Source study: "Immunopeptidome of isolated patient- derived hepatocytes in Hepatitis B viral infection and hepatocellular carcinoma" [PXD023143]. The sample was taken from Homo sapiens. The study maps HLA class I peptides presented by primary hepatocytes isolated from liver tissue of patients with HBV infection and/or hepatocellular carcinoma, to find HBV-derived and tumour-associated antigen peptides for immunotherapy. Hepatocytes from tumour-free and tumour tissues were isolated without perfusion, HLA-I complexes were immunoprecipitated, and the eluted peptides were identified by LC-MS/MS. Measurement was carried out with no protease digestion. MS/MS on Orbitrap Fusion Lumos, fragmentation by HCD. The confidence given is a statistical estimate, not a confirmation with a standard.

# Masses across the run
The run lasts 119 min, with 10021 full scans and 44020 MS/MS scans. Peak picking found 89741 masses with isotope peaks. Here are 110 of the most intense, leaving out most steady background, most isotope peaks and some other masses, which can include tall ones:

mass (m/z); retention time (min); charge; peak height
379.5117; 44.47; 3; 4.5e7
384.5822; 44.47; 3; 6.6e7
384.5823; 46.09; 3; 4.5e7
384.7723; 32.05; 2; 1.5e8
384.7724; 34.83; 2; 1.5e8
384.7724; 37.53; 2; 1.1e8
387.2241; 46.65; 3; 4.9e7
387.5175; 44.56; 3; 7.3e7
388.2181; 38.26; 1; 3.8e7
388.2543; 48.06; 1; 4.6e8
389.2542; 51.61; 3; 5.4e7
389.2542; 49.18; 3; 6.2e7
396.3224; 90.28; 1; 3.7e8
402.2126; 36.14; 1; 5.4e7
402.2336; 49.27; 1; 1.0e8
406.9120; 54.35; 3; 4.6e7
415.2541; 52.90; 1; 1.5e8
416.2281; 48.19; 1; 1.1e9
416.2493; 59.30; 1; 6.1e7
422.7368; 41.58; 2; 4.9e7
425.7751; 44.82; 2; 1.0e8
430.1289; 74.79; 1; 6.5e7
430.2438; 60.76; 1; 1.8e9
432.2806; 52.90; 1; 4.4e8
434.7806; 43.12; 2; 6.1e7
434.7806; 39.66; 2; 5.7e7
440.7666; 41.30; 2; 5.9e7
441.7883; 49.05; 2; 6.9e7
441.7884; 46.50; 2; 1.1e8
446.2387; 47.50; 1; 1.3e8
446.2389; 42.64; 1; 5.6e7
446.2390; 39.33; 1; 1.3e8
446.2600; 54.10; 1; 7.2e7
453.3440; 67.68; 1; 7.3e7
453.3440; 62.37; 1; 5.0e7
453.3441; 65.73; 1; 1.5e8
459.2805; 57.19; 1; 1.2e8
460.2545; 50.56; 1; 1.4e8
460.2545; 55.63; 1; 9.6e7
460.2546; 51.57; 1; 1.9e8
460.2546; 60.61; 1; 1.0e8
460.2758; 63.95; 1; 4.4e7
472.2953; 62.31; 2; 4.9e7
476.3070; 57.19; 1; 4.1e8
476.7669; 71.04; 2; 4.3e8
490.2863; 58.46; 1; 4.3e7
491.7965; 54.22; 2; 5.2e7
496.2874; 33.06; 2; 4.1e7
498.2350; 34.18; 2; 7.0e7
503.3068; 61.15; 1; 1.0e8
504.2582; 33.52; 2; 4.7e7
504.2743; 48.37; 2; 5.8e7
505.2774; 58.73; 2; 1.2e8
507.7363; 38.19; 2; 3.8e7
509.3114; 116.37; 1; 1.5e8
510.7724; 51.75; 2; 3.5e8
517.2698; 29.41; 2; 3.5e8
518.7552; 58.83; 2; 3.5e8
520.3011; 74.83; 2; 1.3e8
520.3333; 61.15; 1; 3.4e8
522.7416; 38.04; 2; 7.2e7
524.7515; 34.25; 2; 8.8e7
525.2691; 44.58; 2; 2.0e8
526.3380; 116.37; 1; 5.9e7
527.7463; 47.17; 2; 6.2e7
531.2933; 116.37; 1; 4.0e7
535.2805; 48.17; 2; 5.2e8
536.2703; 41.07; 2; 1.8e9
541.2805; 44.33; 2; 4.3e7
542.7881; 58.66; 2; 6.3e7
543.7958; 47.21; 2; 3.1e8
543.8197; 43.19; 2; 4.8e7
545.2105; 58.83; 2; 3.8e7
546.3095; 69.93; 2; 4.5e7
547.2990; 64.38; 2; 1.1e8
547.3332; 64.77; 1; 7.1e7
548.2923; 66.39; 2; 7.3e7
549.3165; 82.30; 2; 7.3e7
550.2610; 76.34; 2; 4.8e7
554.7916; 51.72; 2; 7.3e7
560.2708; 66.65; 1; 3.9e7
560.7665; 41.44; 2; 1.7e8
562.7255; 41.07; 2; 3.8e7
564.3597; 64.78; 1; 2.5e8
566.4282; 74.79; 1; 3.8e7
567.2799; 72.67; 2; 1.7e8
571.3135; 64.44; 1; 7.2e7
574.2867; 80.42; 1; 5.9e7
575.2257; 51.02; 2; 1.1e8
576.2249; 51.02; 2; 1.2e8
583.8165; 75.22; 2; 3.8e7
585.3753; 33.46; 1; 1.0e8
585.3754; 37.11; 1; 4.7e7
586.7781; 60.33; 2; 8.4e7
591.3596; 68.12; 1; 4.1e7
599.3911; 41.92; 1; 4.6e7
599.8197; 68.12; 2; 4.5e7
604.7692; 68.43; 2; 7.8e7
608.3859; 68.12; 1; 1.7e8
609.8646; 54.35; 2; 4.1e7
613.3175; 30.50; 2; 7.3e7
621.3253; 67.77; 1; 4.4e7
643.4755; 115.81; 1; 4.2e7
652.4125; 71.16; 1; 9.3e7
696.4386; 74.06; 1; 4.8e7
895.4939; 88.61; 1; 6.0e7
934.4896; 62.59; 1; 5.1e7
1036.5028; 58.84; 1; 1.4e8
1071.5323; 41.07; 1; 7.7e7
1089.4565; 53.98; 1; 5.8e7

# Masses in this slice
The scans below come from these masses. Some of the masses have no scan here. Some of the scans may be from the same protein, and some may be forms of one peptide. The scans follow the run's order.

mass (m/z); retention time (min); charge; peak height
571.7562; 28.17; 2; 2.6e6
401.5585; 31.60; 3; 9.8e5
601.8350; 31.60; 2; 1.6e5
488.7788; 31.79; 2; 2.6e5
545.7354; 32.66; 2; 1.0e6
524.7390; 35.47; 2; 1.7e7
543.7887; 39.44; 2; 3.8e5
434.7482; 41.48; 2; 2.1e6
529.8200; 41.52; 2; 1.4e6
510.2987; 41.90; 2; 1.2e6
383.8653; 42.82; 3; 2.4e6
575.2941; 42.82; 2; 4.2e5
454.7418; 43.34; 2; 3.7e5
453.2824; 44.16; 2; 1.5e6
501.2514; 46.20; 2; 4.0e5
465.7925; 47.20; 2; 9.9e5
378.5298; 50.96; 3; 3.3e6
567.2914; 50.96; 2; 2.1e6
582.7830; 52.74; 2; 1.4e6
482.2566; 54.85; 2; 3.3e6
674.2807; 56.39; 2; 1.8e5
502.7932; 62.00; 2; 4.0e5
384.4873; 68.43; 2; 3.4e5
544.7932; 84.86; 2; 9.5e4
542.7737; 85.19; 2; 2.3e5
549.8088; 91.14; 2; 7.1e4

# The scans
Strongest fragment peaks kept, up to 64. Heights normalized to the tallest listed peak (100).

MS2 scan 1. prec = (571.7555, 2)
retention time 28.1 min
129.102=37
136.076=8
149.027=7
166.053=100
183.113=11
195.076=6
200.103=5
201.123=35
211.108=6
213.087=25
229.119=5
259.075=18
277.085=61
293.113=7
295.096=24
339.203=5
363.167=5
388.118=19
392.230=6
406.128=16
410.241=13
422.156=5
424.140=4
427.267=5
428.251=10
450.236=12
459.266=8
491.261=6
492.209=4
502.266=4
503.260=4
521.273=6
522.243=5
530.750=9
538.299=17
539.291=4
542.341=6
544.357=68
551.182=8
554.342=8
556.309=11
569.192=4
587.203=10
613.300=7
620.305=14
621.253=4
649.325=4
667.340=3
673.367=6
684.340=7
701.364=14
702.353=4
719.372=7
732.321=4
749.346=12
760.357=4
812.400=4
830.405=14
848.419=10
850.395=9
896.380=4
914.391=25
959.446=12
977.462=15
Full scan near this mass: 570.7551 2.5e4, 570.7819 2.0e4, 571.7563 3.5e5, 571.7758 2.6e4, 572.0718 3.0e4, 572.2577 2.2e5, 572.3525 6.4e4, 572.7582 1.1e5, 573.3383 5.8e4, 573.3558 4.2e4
Putative IDs:
  EVKAQYEEM[Oxidation] [0.99]
What each peak is: immonium Y at 136.08, y1 at 166.05, internal-AQ at 200.10, a2 at 201.12, b2-H2O at 211.11, b2 at 229.12, y2-H2O at 277.09, internal-YE at 293.11, y2 at 295.10, b3-H2O at 339.20, internal-AQY at 363.17, y3-H2O at 406.13, b4-H2O at 410.24, internal-YEE at 422.16, y3 at 424.14, internal-VKAQ at 427.27, b4 at 428.25, internal-KAQY at 491.26, internal-AQYE at 492.21, b5-H2O at 538.30, b5 at 556.31, y4-H2O at 569.19, y4 at 587.20, b6-H2O at 701.36, b6-NH3 at 702.35, b6 at 719.37, b7-H2O at 830.41, b7 at 848.42, y7-CH4SO at 850.40, y7-H2O at 896.38, y7 at 914.39, b8-H2O at 959.45, b8 at 977.46

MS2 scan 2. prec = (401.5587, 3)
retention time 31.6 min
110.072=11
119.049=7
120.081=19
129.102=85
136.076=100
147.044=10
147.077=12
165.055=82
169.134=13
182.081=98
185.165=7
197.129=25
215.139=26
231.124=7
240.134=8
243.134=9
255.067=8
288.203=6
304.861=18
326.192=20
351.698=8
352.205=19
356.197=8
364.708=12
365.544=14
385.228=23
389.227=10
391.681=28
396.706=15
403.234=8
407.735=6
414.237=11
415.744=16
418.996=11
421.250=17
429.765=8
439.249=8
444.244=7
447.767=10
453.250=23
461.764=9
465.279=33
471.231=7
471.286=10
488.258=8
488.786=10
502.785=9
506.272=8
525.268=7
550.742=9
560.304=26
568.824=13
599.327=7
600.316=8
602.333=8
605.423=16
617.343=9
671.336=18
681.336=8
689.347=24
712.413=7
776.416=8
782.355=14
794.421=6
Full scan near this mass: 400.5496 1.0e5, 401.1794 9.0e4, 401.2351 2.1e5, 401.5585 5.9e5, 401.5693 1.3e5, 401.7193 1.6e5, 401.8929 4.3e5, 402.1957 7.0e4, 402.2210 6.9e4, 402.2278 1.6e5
Putative IDs:
  KKYNM[Oxidation]KLVY [0.99]
What each peak is: b2++ at 129.10, immonium Y at 136.08, y1 at 182.08, b6-NH3++ at 396.71, b3-NH3 at 403.23, b7-NH3++ at 453.25, b7++ at 461.76, b8-NH3++ at 502.79, b5-CH4SO at 617.34, b5 at 681.34

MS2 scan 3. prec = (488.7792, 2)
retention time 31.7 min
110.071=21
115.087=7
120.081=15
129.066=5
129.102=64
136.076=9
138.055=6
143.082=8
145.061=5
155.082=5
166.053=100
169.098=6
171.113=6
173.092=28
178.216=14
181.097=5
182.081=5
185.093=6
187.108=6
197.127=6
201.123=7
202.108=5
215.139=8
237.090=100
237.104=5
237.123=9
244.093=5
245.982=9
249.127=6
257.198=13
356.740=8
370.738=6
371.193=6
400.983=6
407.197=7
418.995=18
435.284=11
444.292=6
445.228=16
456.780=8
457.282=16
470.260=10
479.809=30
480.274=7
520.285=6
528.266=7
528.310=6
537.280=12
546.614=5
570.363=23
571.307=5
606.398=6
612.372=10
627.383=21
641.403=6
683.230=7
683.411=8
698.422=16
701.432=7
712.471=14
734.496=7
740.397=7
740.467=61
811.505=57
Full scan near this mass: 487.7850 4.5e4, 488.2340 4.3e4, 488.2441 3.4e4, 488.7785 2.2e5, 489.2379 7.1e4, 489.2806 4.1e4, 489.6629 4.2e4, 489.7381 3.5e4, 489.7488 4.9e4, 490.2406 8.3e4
Putative IDs:
  KKAEIGIAM[Oxidation] [0.99]
What each peak is: y1 at 166.05, internal-IG at 171.11, y2-CH4SO at 173.09, y2 at 237.09, b2 at 257.20, b7++ at 370.74, internal-AEIG at 371.19, y4 at 407.20, precursor-CH4SO++ at 456.78, b4 at 457.28, y5 at 520.29, b5 at 570.36, b6 at 627.38, a7 at 712.47, b7 at 740.47, b8 at 811.51

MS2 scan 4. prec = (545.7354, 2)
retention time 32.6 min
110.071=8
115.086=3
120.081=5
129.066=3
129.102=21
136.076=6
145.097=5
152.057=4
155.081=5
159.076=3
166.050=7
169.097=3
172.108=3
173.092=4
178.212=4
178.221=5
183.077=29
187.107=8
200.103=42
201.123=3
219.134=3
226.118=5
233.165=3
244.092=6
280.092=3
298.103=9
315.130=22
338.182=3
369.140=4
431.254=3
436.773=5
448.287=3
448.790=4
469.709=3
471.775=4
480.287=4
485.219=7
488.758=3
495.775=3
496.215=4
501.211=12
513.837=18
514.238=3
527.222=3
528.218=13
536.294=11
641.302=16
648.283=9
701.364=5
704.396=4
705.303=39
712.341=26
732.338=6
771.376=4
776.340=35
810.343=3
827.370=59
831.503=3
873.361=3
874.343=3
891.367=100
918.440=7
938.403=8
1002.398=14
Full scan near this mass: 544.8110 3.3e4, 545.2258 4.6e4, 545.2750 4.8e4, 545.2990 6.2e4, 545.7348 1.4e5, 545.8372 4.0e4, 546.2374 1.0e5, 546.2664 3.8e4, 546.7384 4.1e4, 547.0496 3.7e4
Putative IDs:
  AQDAGYRM[Oxidation]Y [0.99]
What each peak is: internal-AG at 129.07, immonium Y at 136.08, a2 at 172.11, b2-NH3 at 183.08, b2 at 200.10, internal-QD at 244.09, b3-NH3 at 298.10, b3 at 315.13, b4-NH3 at 369.14, y3 at 485.22, y8-H2O++ at 501.21, y5-CH4SO at 641.30, y4 at 648.28, y5 at 705.30, y6-CH4SO at 712.34, y6 at 776.34, y7-CH4SO at 827.37, y7-H2O at 873.36, y7-NH3 at 874.34, y7 at 891.37, y8-NH3 at 1002.40

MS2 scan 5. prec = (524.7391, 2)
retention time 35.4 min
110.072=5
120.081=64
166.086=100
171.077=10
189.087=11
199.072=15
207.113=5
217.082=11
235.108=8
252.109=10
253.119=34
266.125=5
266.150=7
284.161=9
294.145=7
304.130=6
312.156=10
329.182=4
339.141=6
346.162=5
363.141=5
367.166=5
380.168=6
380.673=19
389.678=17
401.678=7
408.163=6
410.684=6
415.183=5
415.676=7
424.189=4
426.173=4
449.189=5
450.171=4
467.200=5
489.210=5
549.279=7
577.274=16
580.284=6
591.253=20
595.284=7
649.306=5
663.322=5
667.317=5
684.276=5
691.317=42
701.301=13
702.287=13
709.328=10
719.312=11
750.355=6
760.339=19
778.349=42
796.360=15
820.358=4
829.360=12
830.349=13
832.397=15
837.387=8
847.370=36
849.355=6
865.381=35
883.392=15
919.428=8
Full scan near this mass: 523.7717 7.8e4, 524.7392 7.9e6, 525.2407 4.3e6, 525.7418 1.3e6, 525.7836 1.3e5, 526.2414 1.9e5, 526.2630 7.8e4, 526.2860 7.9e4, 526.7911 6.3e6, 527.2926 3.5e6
Putative IDs:
  ESIQHNSSF [0.99]
What each peak is: immonium H at 110.07, immonium F at 120.08, y1 at 166.09, a2 at 189.09, b2-H2O at 199.07, b2 at 217.08, y2-H2O at 235.11, internal-HN at 252.11, y2 at 253.12, internal-QH at 266.13, b3-H2O at 312.16, internal-SIQ at 329.18, internal-HNS at 339.14, b6-H2O++ at 346.16, internal-QHN at 380.17, b7-H2O++ at 389.68, internal-HNSS at 426.17, internal-QHNS at 467.20, b5-H2O at 577.27, y5 at 591.25, b5 at 595.28, b6-H2O at 691.32, y6-H2O at 701.30, y6-NH3 at 702.29, b6 at 709.33, y6 at 719.31, b7-H2O at 778.35, b7 at 796.36, y7 at 832.40, b8-H2O at 865.38, b8 at 883.39, y8 at 919.43

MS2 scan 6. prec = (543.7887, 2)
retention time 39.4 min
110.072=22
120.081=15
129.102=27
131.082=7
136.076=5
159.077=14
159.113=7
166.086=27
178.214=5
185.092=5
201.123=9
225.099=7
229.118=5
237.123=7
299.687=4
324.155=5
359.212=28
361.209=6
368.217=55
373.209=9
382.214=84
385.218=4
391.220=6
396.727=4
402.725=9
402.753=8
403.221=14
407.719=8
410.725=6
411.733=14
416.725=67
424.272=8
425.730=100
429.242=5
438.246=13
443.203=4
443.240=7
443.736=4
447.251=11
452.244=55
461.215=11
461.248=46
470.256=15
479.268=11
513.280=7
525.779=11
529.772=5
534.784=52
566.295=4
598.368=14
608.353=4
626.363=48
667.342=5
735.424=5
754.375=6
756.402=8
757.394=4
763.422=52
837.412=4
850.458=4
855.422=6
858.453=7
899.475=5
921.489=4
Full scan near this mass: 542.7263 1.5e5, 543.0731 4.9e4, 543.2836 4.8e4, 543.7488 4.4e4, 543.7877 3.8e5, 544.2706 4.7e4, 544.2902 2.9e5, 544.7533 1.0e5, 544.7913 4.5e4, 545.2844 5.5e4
Putative IDs:
  EVRQLHSAF [0.99]
What each peak is: immonium H at 110.07, immonium F at 120.08, internal-SA-CO at 131.08, internal-SA at 159.08, y1 at 166.09, a2 at 201.12, internal-HS at 225.10, b2 at 229.12, y2 at 237.12, y3 at 324.16, b6-H2O++ at 373.21, b6++ at 382.21, b3 at 385.22, b7-H2O++ at 416.73, b7++ at 425.73, y4-H2O at 443.20, b8-H2O++ at 452.24, y4 at 461.22, b8++ at 461.25, y8++ at 479.27, b4 at 513.28, precursor-H2O++ at 534.78, a5 at 598.37, b5-H2O at 608.35, b5 at 626.36, a6 at 735.42, b6 at 763.42, b7 at 850.46, y7 at 858.45, b8 at 921.49

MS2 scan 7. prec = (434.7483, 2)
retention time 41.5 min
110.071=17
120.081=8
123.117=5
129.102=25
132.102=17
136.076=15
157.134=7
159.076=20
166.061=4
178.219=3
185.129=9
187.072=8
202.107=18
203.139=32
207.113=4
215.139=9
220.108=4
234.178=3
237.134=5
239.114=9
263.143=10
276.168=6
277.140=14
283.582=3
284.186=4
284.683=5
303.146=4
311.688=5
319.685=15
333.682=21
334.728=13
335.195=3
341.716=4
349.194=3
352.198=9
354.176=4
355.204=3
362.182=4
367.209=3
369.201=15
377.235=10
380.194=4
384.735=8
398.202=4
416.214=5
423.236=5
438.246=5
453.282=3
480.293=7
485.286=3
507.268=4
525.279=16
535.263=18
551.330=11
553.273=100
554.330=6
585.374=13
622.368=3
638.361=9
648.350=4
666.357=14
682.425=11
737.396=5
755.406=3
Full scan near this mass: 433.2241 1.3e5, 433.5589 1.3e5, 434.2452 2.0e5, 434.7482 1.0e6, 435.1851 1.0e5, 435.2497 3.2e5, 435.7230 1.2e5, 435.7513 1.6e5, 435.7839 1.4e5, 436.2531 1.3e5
Putative IDs:
  DAKTHIAL [0.99]
What each peak is: immonium H at 110.07, y1 at 132.10, a2 at 159.08, y2-H2O at 185.13, b2 at 187.07, y2 at 203.14, internal-TH at 239.11, b5++ at 277.14, b6++ at 333.68, y6++ at 341.72, internal-THI at 352.20, internal-KTH at 367.21, b7++ at 369.20, y7++ at 377.24, b4-H2O at 398.20, b4 at 416.21, internal-THIA at 423.24, internal-AKTH at 438.25, y4 at 453.28, internal-KTHI at 480.29, a5 at 525.28, b5-H2O at 535.26, b5 at 553.27, y5 at 554.33, a6 at 638.36, b6-H2O at 648.35, b6 at 666.36, y6 at 682.43, b7 at 737.40

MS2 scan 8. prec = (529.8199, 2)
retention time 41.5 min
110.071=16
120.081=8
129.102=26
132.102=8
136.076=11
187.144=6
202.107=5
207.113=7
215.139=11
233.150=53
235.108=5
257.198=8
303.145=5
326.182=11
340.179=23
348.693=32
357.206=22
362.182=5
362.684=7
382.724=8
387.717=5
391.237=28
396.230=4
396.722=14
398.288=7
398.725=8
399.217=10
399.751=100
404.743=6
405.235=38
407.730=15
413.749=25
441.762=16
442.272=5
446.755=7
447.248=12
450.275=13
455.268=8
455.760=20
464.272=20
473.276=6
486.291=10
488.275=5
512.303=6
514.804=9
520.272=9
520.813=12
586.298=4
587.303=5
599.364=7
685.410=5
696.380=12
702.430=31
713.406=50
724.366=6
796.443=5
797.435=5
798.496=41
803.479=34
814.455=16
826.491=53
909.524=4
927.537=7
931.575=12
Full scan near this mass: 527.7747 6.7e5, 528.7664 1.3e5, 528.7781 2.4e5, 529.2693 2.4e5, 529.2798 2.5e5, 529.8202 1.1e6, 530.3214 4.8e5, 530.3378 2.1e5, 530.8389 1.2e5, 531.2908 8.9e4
Putative IDs:
  RKISNNITL [0.99]
What each peak is: y1 at 132.10, y2-H2O at 215.14, y2 at 233.15, b6-NH3++ at 348.69, b6++ at 357.21, b3 at 398.29, b7-H2O++ at 404.74, b7-NH3++ at 405.24, b7++ at 413.75, b8-H2O++ at 455.27, b8-NH3++ at 455.76, b8++ at 464.27, precursor-H2O++ at 520.81, b5 at 599.36, a6 at 685.41, b6-NH3 at 696.38, b6 at 713.41, a7 at 798.50, b7 at 826.49, b8-H2O at 909.52, b8 at 927.54

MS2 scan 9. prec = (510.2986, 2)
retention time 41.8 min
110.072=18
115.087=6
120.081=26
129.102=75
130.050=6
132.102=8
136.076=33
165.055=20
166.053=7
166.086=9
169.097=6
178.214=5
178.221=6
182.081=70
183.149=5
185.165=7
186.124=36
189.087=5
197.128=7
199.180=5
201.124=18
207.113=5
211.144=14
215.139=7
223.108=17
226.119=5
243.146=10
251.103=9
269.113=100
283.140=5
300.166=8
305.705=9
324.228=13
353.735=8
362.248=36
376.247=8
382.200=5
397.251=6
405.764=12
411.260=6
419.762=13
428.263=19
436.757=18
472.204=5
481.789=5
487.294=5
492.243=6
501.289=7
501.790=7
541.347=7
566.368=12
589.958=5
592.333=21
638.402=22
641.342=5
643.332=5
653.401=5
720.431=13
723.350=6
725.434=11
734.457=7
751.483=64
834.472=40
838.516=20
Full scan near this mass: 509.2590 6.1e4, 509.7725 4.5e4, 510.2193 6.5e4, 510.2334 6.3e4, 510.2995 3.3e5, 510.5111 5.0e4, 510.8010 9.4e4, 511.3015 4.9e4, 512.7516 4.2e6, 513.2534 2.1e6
Putative IDs:
  GKNKPLISY [0.99]
What each peak is: immonium Y at 136.08, b2-NH3 at 169.10, y1 at 182.08, internal-PL-CO at 183.15, b2 at 186.12, internal-IS at 201.12, internal-PL at 211.14, internal-KN at 243.15, y2-H2O at 251.10, y2 at 269.11, b3-NH3 at 283.14, b3 at 300.17, internal-PLI at 324.23, b7++ at 376.25, y3 at 382.20, internal-PLIS at 411.26, b8++ at 419.76, b4 at 428.26, y8++ at 481.79, precursor-H2O++ at 501.29, precursor-NH3++ at 501.79, y5 at 592.33, b6 at 638.40, y6 at 720.43, b7-NH3 at 734.46, b7 at 751.48, y7 at 834.47, b8 at 838.52

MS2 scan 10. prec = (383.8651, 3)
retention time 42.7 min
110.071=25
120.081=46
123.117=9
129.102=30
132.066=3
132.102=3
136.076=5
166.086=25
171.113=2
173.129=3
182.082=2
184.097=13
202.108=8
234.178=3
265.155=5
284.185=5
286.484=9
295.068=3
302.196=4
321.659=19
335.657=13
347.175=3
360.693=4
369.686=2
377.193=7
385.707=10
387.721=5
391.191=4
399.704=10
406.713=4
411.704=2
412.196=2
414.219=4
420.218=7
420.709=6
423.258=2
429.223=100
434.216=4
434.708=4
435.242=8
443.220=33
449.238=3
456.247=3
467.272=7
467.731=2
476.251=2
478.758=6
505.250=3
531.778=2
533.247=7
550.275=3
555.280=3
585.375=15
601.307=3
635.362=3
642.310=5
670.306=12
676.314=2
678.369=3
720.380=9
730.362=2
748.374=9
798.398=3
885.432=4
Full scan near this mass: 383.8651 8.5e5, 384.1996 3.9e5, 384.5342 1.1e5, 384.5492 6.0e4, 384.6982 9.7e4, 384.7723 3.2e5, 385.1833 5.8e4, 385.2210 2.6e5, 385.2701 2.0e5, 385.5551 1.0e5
Putative IDs:
  SKDRNFHVF [0.99]
What each peak is: immonium H at 110.07, immonium F at 120.08, y1 at 166.09, y2 at 265.16, b7-H2O++ at 434.22, b7-NH3++ at 434.71, b7++ at 443.22, y7++ at 467.73, y8++ at 531.78, internal-DRNF at 533.25, internal-RNFH at 555.28, b5 at 601.31, a6 at 720.38, b6-H2O at 730.36, b6 at 748.37, b7 at 885.43

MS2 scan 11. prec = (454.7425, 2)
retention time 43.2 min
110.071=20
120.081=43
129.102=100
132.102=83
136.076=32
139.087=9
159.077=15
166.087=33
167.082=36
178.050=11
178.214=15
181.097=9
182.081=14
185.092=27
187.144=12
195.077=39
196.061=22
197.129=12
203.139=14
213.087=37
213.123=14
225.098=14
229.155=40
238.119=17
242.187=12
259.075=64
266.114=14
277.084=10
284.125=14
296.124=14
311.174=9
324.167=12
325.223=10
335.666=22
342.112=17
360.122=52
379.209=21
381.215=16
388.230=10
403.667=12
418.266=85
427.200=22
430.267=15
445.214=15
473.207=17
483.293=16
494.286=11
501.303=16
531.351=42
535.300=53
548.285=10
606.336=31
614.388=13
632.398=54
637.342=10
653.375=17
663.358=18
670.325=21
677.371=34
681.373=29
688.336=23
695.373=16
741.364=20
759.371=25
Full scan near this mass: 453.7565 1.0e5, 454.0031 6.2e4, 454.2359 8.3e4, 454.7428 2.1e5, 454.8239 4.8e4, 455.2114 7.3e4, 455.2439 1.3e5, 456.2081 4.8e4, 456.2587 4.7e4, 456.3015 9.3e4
Putative IDs:
  EM[Oxidation]TLKSAL [0.99]
What each peak is: y1 at 132.10, y2 at 203.14, b2-CH4SO at 213.09, b2-H2O at 259.08, b2 at 277.08, b3-H2O at 360.12, y7-H2O++ at 381.22, y4 at 418.27, internal-TLKS at 430.27, b4-H2O at 473.21, y5 at 531.35, y6-H2O at 614.39, y6 at 632.40, b6-H2O at 688.34, b7-H2O at 759.37
Apparently also in the isolation window: ETAAGVGRF/2 at m/z 454.24, with y1 at 166.09, y3 at 379.21, y5 at 535.30, y6 at 606.34, y7 at 677.37

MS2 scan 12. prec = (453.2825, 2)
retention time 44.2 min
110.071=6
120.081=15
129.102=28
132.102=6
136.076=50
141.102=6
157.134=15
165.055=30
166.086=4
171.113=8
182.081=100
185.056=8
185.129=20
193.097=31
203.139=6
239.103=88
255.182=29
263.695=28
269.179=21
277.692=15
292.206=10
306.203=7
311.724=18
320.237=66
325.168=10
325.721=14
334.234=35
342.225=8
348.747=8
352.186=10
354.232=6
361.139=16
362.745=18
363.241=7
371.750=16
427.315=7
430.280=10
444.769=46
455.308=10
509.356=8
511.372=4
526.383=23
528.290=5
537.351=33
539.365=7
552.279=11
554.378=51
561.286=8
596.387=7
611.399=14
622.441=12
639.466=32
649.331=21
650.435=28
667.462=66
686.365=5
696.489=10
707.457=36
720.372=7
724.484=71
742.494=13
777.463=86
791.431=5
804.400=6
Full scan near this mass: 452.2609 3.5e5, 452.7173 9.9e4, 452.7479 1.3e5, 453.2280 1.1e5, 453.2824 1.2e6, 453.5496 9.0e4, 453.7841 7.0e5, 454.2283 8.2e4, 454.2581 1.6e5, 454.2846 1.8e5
Putative IDs:
  KGRIVLGY [0.99]
What each peak is: immonium Y at 136.08, internal-LG at 171.11, y1 at 182.08, y2 at 239.10, b5-NH3++ at 269.18, b5++ at 277.69, b6-NH3++ at 325.72, b6++ at 334.23, b3 at 342.23, y3 at 352.19, b7-NH3++ at 354.23, b7++ at 362.75, a4 at 427.32, precursor-NH3++ at 444.77, b4 at 455.31, a5 at 526.38, b5-NH3 at 537.35, b5 at 554.38, a6 at 639.47, b6-NH3 at 650.44, b6 at 667.46, a7 at 696.49, b7-NH3 at 707.46, b7 at 724.48, y7 at 777.46

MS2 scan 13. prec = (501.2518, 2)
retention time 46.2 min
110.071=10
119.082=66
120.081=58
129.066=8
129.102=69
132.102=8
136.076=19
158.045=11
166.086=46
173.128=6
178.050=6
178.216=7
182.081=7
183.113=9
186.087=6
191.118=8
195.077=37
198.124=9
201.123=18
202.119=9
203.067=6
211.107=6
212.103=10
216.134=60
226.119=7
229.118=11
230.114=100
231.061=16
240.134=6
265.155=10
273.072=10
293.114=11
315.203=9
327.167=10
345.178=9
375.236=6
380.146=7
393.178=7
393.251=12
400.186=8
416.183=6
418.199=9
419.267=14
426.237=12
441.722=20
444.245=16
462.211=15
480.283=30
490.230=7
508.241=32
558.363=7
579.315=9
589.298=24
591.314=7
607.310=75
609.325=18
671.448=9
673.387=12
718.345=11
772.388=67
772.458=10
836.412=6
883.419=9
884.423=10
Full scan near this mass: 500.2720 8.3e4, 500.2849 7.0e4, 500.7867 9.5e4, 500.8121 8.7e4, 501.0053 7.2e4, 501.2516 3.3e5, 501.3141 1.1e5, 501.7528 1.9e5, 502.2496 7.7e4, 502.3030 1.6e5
Putative IDs:
  TQYESKVF [0.99]
What each peak is: immonium F at 120.08, immonium Y at 136.08, y1 at 166.09, a2 at 202.12, b2-H2O at 212.10, b2 at 230.11, y2 at 265.16, internal-SKV at 315.20, internal-ESK-H2O at 327.17, internal-ESK at 345.18, y3-H2O at 375.24, internal-YES at 380.15, b3 at 393.18, y3 at 393.25, y7-H2O++ at 441.72, internal-ESKV at 444.25, y4 at 480.28, internal-YESK at 508.24, y5-H2O at 591.31, y5 at 609.33, y6 at 772.39, b7 at 836.41, y7-NH3 at 883.42, y7-NH3 iso1 at 884.42

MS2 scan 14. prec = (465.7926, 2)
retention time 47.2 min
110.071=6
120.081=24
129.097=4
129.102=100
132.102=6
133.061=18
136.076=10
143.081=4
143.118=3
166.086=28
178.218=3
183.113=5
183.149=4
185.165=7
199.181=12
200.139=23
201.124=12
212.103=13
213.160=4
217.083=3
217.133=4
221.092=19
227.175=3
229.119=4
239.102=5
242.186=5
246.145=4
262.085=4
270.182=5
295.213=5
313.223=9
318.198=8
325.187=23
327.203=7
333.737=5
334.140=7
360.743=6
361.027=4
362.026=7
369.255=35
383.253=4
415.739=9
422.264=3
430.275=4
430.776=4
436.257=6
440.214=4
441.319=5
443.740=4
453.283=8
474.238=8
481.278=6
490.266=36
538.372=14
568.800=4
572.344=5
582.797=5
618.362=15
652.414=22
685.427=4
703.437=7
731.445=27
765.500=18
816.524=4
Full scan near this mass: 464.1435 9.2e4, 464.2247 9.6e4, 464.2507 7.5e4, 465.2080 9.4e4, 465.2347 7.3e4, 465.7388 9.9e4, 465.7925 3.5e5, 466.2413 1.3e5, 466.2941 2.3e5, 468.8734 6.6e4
Putative IDs:
  AKIKPNIF [0.99]
What each peak is: immonium F at 120.08, y1 at 166.09, b2-NH3 at 183.11, b2 at 200.14, b3-H2O at 295.21, b3 at 313.22, b6-NH3++ at 318.20, internal-PNI at 325.19, b7++ at 383.25, y7++ at 430.28, b4 at 441.32, internal-IKPN at 453.28, y4 at 490.27, b5 at 538.37, y5 at 618.36, b6 at 652.41, y6 at 731.45, b7 at 765.50

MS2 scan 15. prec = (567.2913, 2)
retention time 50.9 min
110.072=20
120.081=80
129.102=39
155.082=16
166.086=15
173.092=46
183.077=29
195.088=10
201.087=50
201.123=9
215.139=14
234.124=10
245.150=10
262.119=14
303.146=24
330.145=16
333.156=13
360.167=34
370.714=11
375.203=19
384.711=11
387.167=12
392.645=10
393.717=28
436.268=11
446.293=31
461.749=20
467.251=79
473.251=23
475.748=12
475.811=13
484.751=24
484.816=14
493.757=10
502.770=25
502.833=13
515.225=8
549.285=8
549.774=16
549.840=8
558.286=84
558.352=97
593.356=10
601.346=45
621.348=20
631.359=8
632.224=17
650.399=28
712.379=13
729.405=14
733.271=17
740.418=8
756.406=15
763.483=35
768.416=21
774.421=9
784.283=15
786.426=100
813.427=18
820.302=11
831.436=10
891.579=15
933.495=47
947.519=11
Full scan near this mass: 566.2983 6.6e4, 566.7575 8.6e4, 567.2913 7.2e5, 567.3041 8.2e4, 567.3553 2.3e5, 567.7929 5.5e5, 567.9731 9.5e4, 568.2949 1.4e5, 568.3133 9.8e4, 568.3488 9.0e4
Putative IDs:
  EAFGQKIGHF [0.99]
What each peak is: immonium H at 110.07, immonium F at 120.08, y1 at 166.09, a2 at 173.09, b2-H2O at 183.08, internal-GH at 195.09, b2 at 201.09, y2 at 303.15, b3-H2O at 330.15, internal-FGQ at 333.16, y3 at 360.17, b4-H2O at 387.17, y7++ at 393.72, internal-KIGH at 436.27, y8++ at 467.25, y4 at 473.25, b9-H2O++ at 475.75, b9++ at 484.75, y9++ at 502.77, b5-H2O at 515.23, precursor-H2O++ at 558.29, y5 at 601.35, y6-NH3 at 712.38, y6 at 729.41, b7-H2O at 756.41, b7 at 774.42, y7 at 786.43, b8-H2O at 813.43, b8 at 831.44, y8 at 933.50

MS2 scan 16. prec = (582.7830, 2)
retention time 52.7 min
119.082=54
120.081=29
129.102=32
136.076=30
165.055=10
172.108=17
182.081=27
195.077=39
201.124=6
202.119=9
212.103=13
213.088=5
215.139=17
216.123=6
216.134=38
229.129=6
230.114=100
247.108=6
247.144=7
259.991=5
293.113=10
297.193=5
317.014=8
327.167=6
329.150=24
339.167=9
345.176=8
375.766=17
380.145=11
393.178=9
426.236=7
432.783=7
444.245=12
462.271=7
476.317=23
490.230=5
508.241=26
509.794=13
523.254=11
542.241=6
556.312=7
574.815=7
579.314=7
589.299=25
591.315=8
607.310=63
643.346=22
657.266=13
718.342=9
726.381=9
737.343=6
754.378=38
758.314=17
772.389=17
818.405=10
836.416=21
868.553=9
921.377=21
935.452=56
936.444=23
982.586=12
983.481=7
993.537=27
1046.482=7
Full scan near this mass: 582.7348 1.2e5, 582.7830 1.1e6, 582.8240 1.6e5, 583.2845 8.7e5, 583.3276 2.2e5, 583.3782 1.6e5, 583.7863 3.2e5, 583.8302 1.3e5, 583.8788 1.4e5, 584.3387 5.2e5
Against scan 13, the neutral mass is about 163.06 Da heavier. Recurring here: scan 13's b2, b3 and b7. Moved by the same mass: scan 13's y1 to 329.15 (y2 here), y3 to 556.31 (y4 here), y4 to 643.35 (y5 here), y5 to 772.39 (y6 here), y6 to 935.45 (y7 here).
Putative IDs:
  TQYESKVFY [0.99]
What each peak is: immonium F at 120.08, immonium Y at 136.08, y1 at 182.08, a2 at 202.12, b2-H2O at 212.10, b2-NH3 at 213.09, internal-SK at 216.13, b2 at 230.11, internal-VF at 247.14, internal-YE at 293.11, internal-ESK-H2O at 327.17, y2 at 329.15, internal-ESK at 345.18, internal-YES at 380.15, b3 at 393.18, internal-ESKV at 444.25, internal-SKVF at 462.27, internal-YESK at 508.24, y8-H2O++ at 523.25, y4 at 556.31, y5 at 643.35, b6 at 737.34, y6-H2O at 754.38, y6 at 772.39, b7-H2O at 818.41, b7 at 836.42, y7 at 935.45, b8 at 983.48, y8-NH3 at 1046.48

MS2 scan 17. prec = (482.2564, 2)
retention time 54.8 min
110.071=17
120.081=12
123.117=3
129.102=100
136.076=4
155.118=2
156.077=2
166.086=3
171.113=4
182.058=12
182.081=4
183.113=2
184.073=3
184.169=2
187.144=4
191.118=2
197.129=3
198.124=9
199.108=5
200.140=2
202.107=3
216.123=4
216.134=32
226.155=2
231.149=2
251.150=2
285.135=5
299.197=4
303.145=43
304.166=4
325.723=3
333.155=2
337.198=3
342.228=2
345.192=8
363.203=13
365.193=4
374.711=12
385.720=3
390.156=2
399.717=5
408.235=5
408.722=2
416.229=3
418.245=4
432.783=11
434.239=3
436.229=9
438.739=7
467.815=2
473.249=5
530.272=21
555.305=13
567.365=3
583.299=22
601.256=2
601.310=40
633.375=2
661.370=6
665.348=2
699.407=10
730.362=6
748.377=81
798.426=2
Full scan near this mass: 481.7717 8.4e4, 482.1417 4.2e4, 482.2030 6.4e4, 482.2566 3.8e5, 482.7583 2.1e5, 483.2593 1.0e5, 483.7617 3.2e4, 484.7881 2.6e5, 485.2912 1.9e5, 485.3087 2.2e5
Putative IDs:
  SKFAGGLHF [0.99]
What each peak is: immonium H at 110.07, immonium F at 120.08, y1 at 166.09, internal-GL at 171.11, b2-H2O at 198.12, b2-NH3 at 199.11, b2 at 216.13, internal-LH at 251.15, y2-H2O at 285.14, y2 at 303.15, internal-FAGG at 333.16, b3-H2O at 345.19, b3 at 363.20, internal-GGLH at 365.19, b8++ at 399.72, y3 at 416.23, b4 at 434.24, y8++ at 438.74, y4 at 473.25, y5 at 530.27, y6 at 601.31, a7 at 633.38, b7 at 661.37, y7 at 748.38, b8 at 798.43

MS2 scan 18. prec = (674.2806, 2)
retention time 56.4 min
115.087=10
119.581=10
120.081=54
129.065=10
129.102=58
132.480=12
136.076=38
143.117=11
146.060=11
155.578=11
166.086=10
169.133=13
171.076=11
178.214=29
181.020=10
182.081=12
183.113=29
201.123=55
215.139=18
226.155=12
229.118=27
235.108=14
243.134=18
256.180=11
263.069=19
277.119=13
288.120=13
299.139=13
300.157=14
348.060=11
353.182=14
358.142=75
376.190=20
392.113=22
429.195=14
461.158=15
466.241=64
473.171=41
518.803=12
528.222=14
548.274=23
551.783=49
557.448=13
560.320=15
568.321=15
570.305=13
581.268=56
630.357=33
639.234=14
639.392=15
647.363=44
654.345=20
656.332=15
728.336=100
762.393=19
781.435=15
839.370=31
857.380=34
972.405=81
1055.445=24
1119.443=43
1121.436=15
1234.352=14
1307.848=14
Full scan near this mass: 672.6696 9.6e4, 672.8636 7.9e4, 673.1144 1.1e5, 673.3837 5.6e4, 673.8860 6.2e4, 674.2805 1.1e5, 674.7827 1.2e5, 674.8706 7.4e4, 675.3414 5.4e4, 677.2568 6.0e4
Putative IDs:
  EVM[Oxidation]DEFDGRSF [0.99]
What each peak is: immonium F at 120.08, y1 at 166.09, a2 at 201.12, b2 at 229.12, y2-H2O at 235.11, internal-M[Oxidation]D at 263.07, internal-EF at 277.12, b3-H2O at 358.14, internal-M[Oxidation]DE at 392.11, y7++ at 429.20, y4 at 466.24, b4-H2O at 473.17, y5 at 581.27, y6 at 728.34, y7-H2O at 839.37, y7 at 857.38, y8 at 972.41, y9-CH4SO at 1055.45, y9 at 1119.44

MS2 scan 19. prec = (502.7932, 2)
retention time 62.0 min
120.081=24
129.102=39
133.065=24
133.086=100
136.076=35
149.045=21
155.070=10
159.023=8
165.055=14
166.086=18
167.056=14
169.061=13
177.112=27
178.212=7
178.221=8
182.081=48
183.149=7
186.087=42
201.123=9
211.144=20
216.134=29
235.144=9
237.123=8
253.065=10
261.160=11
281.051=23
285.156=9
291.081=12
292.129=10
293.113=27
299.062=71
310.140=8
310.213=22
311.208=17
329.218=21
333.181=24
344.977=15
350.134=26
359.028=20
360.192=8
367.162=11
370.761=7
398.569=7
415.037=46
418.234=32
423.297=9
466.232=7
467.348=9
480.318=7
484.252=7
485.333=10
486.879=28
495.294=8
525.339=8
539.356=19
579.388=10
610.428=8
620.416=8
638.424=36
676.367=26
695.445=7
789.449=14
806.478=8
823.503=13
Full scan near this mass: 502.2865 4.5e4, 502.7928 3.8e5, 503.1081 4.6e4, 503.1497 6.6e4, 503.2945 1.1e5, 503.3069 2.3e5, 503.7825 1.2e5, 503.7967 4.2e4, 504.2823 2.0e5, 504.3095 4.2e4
Putative IDs:
  SKLPLVGQY [0.99]
What each peak is: immonium Y at 136.08, y1 at 182.08, b2 at 216.13, internal-VGQ at 285.16, y2-H2O at 292.13, y2-NH3 at 293.11, y2 at 310.14, internal-PLV at 310.21, b3-H2O at 311.21, b3 at 329.22, y3-NH3 at 350.13, y3 at 367.16, internal-LPLV at 423.30, y4 at 466.23, internal-PLVGQ at 495.29, b5 at 539.36, a6 at 610.43, b6-H2O at 620.42, b6 at 638.42, y6 at 676.37, b7 at 695.45, y7 at 789.45, b8-NH3 at 806.48, b8 at 823.50

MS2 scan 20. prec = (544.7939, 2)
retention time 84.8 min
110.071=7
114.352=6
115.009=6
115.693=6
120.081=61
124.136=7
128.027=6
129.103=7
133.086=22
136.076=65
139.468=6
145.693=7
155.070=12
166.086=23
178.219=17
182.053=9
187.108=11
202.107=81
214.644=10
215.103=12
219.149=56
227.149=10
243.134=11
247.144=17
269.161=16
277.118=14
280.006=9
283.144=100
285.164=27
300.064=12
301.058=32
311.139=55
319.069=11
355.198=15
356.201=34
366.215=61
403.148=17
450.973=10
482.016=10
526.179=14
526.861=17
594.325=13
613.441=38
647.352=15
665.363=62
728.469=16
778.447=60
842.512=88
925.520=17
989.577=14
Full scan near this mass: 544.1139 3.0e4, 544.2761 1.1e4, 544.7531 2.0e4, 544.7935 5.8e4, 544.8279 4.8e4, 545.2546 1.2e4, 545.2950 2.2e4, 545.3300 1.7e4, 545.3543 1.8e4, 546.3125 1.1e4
Putative IDs:
  YFIADLPHL [0.99]
What each peak is: immonium H at 110.07, immonium F at 120.08, immonium Y at 136.08, y2 at 269.16, a2 at 283.14, b2 at 311.14, y3 at 366.22, y5 at 594.33, y6-H2O at 647.35, y6 at 665.36, y7 at 778.45, y8 at 925.52
Apparently also in the isolation window: VFNDVRLLL/2 at m/z 544.83, with b2 at 247.14, y5 at 613.44, y6 at 728.47, y7 at 842.51, y8 at 989.58

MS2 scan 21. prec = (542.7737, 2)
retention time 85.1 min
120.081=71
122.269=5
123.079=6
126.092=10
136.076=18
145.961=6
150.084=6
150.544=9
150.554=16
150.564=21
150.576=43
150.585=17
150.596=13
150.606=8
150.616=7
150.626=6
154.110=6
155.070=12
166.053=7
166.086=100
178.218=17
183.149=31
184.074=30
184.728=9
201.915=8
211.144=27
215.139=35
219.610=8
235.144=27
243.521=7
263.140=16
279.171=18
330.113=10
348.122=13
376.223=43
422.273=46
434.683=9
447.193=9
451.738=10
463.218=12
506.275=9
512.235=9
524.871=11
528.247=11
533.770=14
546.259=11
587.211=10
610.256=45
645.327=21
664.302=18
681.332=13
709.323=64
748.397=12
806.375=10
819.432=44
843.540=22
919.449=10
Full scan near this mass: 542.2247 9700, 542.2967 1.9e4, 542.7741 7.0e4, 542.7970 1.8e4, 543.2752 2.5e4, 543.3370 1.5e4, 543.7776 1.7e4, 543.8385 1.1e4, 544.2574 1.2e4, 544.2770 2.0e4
Putative IDs:
  VYEAM[Oxidation]VPLF [0.99]
What each peak is: immonium F at 120.08, immonium Y at 136.08, y1 at 166.09, internal-PL-CO at 183.15, internal-PL at 211.14, a2 at 235.14, b2 at 263.14, y2 at 279.17, internal-EAM[Oxidation]-H2O at 330.11, internal-EAM[Oxidation] at 348.12, y3 at 376.22, internal-EAM[Oxidation]V at 447.19, b4 at 463.22, precursor-H2O++ at 533.77, b5-CH4SO at 546.26, b5 at 610.26, b6-CH4SO at 645.33, a6 at 681.33, b6 at 709.32, b7 at 806.38

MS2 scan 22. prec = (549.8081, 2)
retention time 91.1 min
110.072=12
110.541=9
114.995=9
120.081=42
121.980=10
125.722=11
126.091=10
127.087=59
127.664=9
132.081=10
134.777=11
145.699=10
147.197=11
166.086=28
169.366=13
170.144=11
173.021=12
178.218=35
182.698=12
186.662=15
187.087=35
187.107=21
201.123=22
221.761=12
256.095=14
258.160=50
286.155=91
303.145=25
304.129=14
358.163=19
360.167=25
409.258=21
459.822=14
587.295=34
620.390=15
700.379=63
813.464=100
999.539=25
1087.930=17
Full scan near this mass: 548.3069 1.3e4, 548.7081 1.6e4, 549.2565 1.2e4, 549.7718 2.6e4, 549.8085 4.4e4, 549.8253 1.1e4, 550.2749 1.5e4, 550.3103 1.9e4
Putative IDs:
  VWIINIGHF [0.60]
  VWLINIGHF [0.35]
What each peak is for the first candidate: immonium H at 110.07, immonium F at 120.08, y1 at 166.09, a2 at 258.16, b2 at 286.16, y2 at 303.15, y3 at 360.17, y5 at 587.30, y6 at 700.38, y7 at 813.46, y8 at 999.54

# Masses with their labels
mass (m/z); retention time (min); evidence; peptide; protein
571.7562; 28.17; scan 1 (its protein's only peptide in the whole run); EVKAQYEEM[Oxidation]; KRT7 (or a close relative) (rests on one peptide)
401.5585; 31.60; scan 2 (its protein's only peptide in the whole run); KKYNM[Oxidation]KLVY; RNMT (rests on one peptide)
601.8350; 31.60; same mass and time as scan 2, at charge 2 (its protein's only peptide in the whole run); KKYNM[Oxidation]KLVY; RNMT (rests on one peptide)
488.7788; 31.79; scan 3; KKAEIGIAM[Oxidation]; ATP2A2 (or a close relative)
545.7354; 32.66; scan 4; AQDAGYRM[Oxidation]Y; PPP3CA (or a close relative)
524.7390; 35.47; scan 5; ESIQHNSSF; AOX1
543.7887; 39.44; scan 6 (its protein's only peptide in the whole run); EVRQLHSAF; MMRN2 (rests on one peptide)
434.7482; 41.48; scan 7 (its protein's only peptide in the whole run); DAKTHIAL; ITGB3 (rests on one peptide)
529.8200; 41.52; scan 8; RKISNNITL; INTS4
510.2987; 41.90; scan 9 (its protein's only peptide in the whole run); GKNKPLISY; EMB (rests on one peptide)
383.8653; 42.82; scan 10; SKDRNFHVF; SNX5
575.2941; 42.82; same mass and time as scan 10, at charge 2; SKDRNFHVF; SNX5
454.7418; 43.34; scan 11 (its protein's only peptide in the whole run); EM[Oxidation]TLKSAL; PSMA4 (rests on one peptide)
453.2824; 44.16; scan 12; KGRIVLGY; AHR
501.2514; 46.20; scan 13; TQYESKVF; YWHAG
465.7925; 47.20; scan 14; AKIKPNIF; INTS1
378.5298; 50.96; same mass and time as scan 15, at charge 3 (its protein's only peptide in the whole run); EAFGQKIGHF; IVD (rests on one peptide)
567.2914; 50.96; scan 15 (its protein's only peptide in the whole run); EAFGQKIGHF; IVD (rests on one peptide)
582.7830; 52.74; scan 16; TQYESKVFY; YWHAG
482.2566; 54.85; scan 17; SKFAGGLHF; AHNAK
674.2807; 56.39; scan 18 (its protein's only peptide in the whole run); EVM[Oxidation]DEFDGRSF; TJP2 (rests on one peptide)
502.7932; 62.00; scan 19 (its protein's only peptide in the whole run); SKLPLVGQY; CDK10 (rests on one peptide)
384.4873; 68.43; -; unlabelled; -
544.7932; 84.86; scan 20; YFIADLPHL; INTS4
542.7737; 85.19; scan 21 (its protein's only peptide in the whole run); VYEAM[Oxidation]VPLF; SELENOI (rests on one peptide)
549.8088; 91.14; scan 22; VWIINIGHF (I or L uncertain); ATP2A2 (or a close relative)

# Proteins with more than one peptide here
- Scans 3 and 22: 2 peptides of Sarcoplasmic/endoplasmic reticulum calcium ATPase 2 (ATP2A2, P16615). These scans cover residues 271-279 and 711-719 of its 1042 residues. Each could also come from a close relative.
- Scans 8 and 20: 2 peptides of Integrator complex subunit 4 (INTS4, Q96HW7). These scans cover residues 436-444 and 764-772 of its 963 residues.
- Scans 13 and 16: 2 peptides of 14-3-3 protein gamma (YWHAG, P61981). These scans cover residues 115-123 of its 247 residues.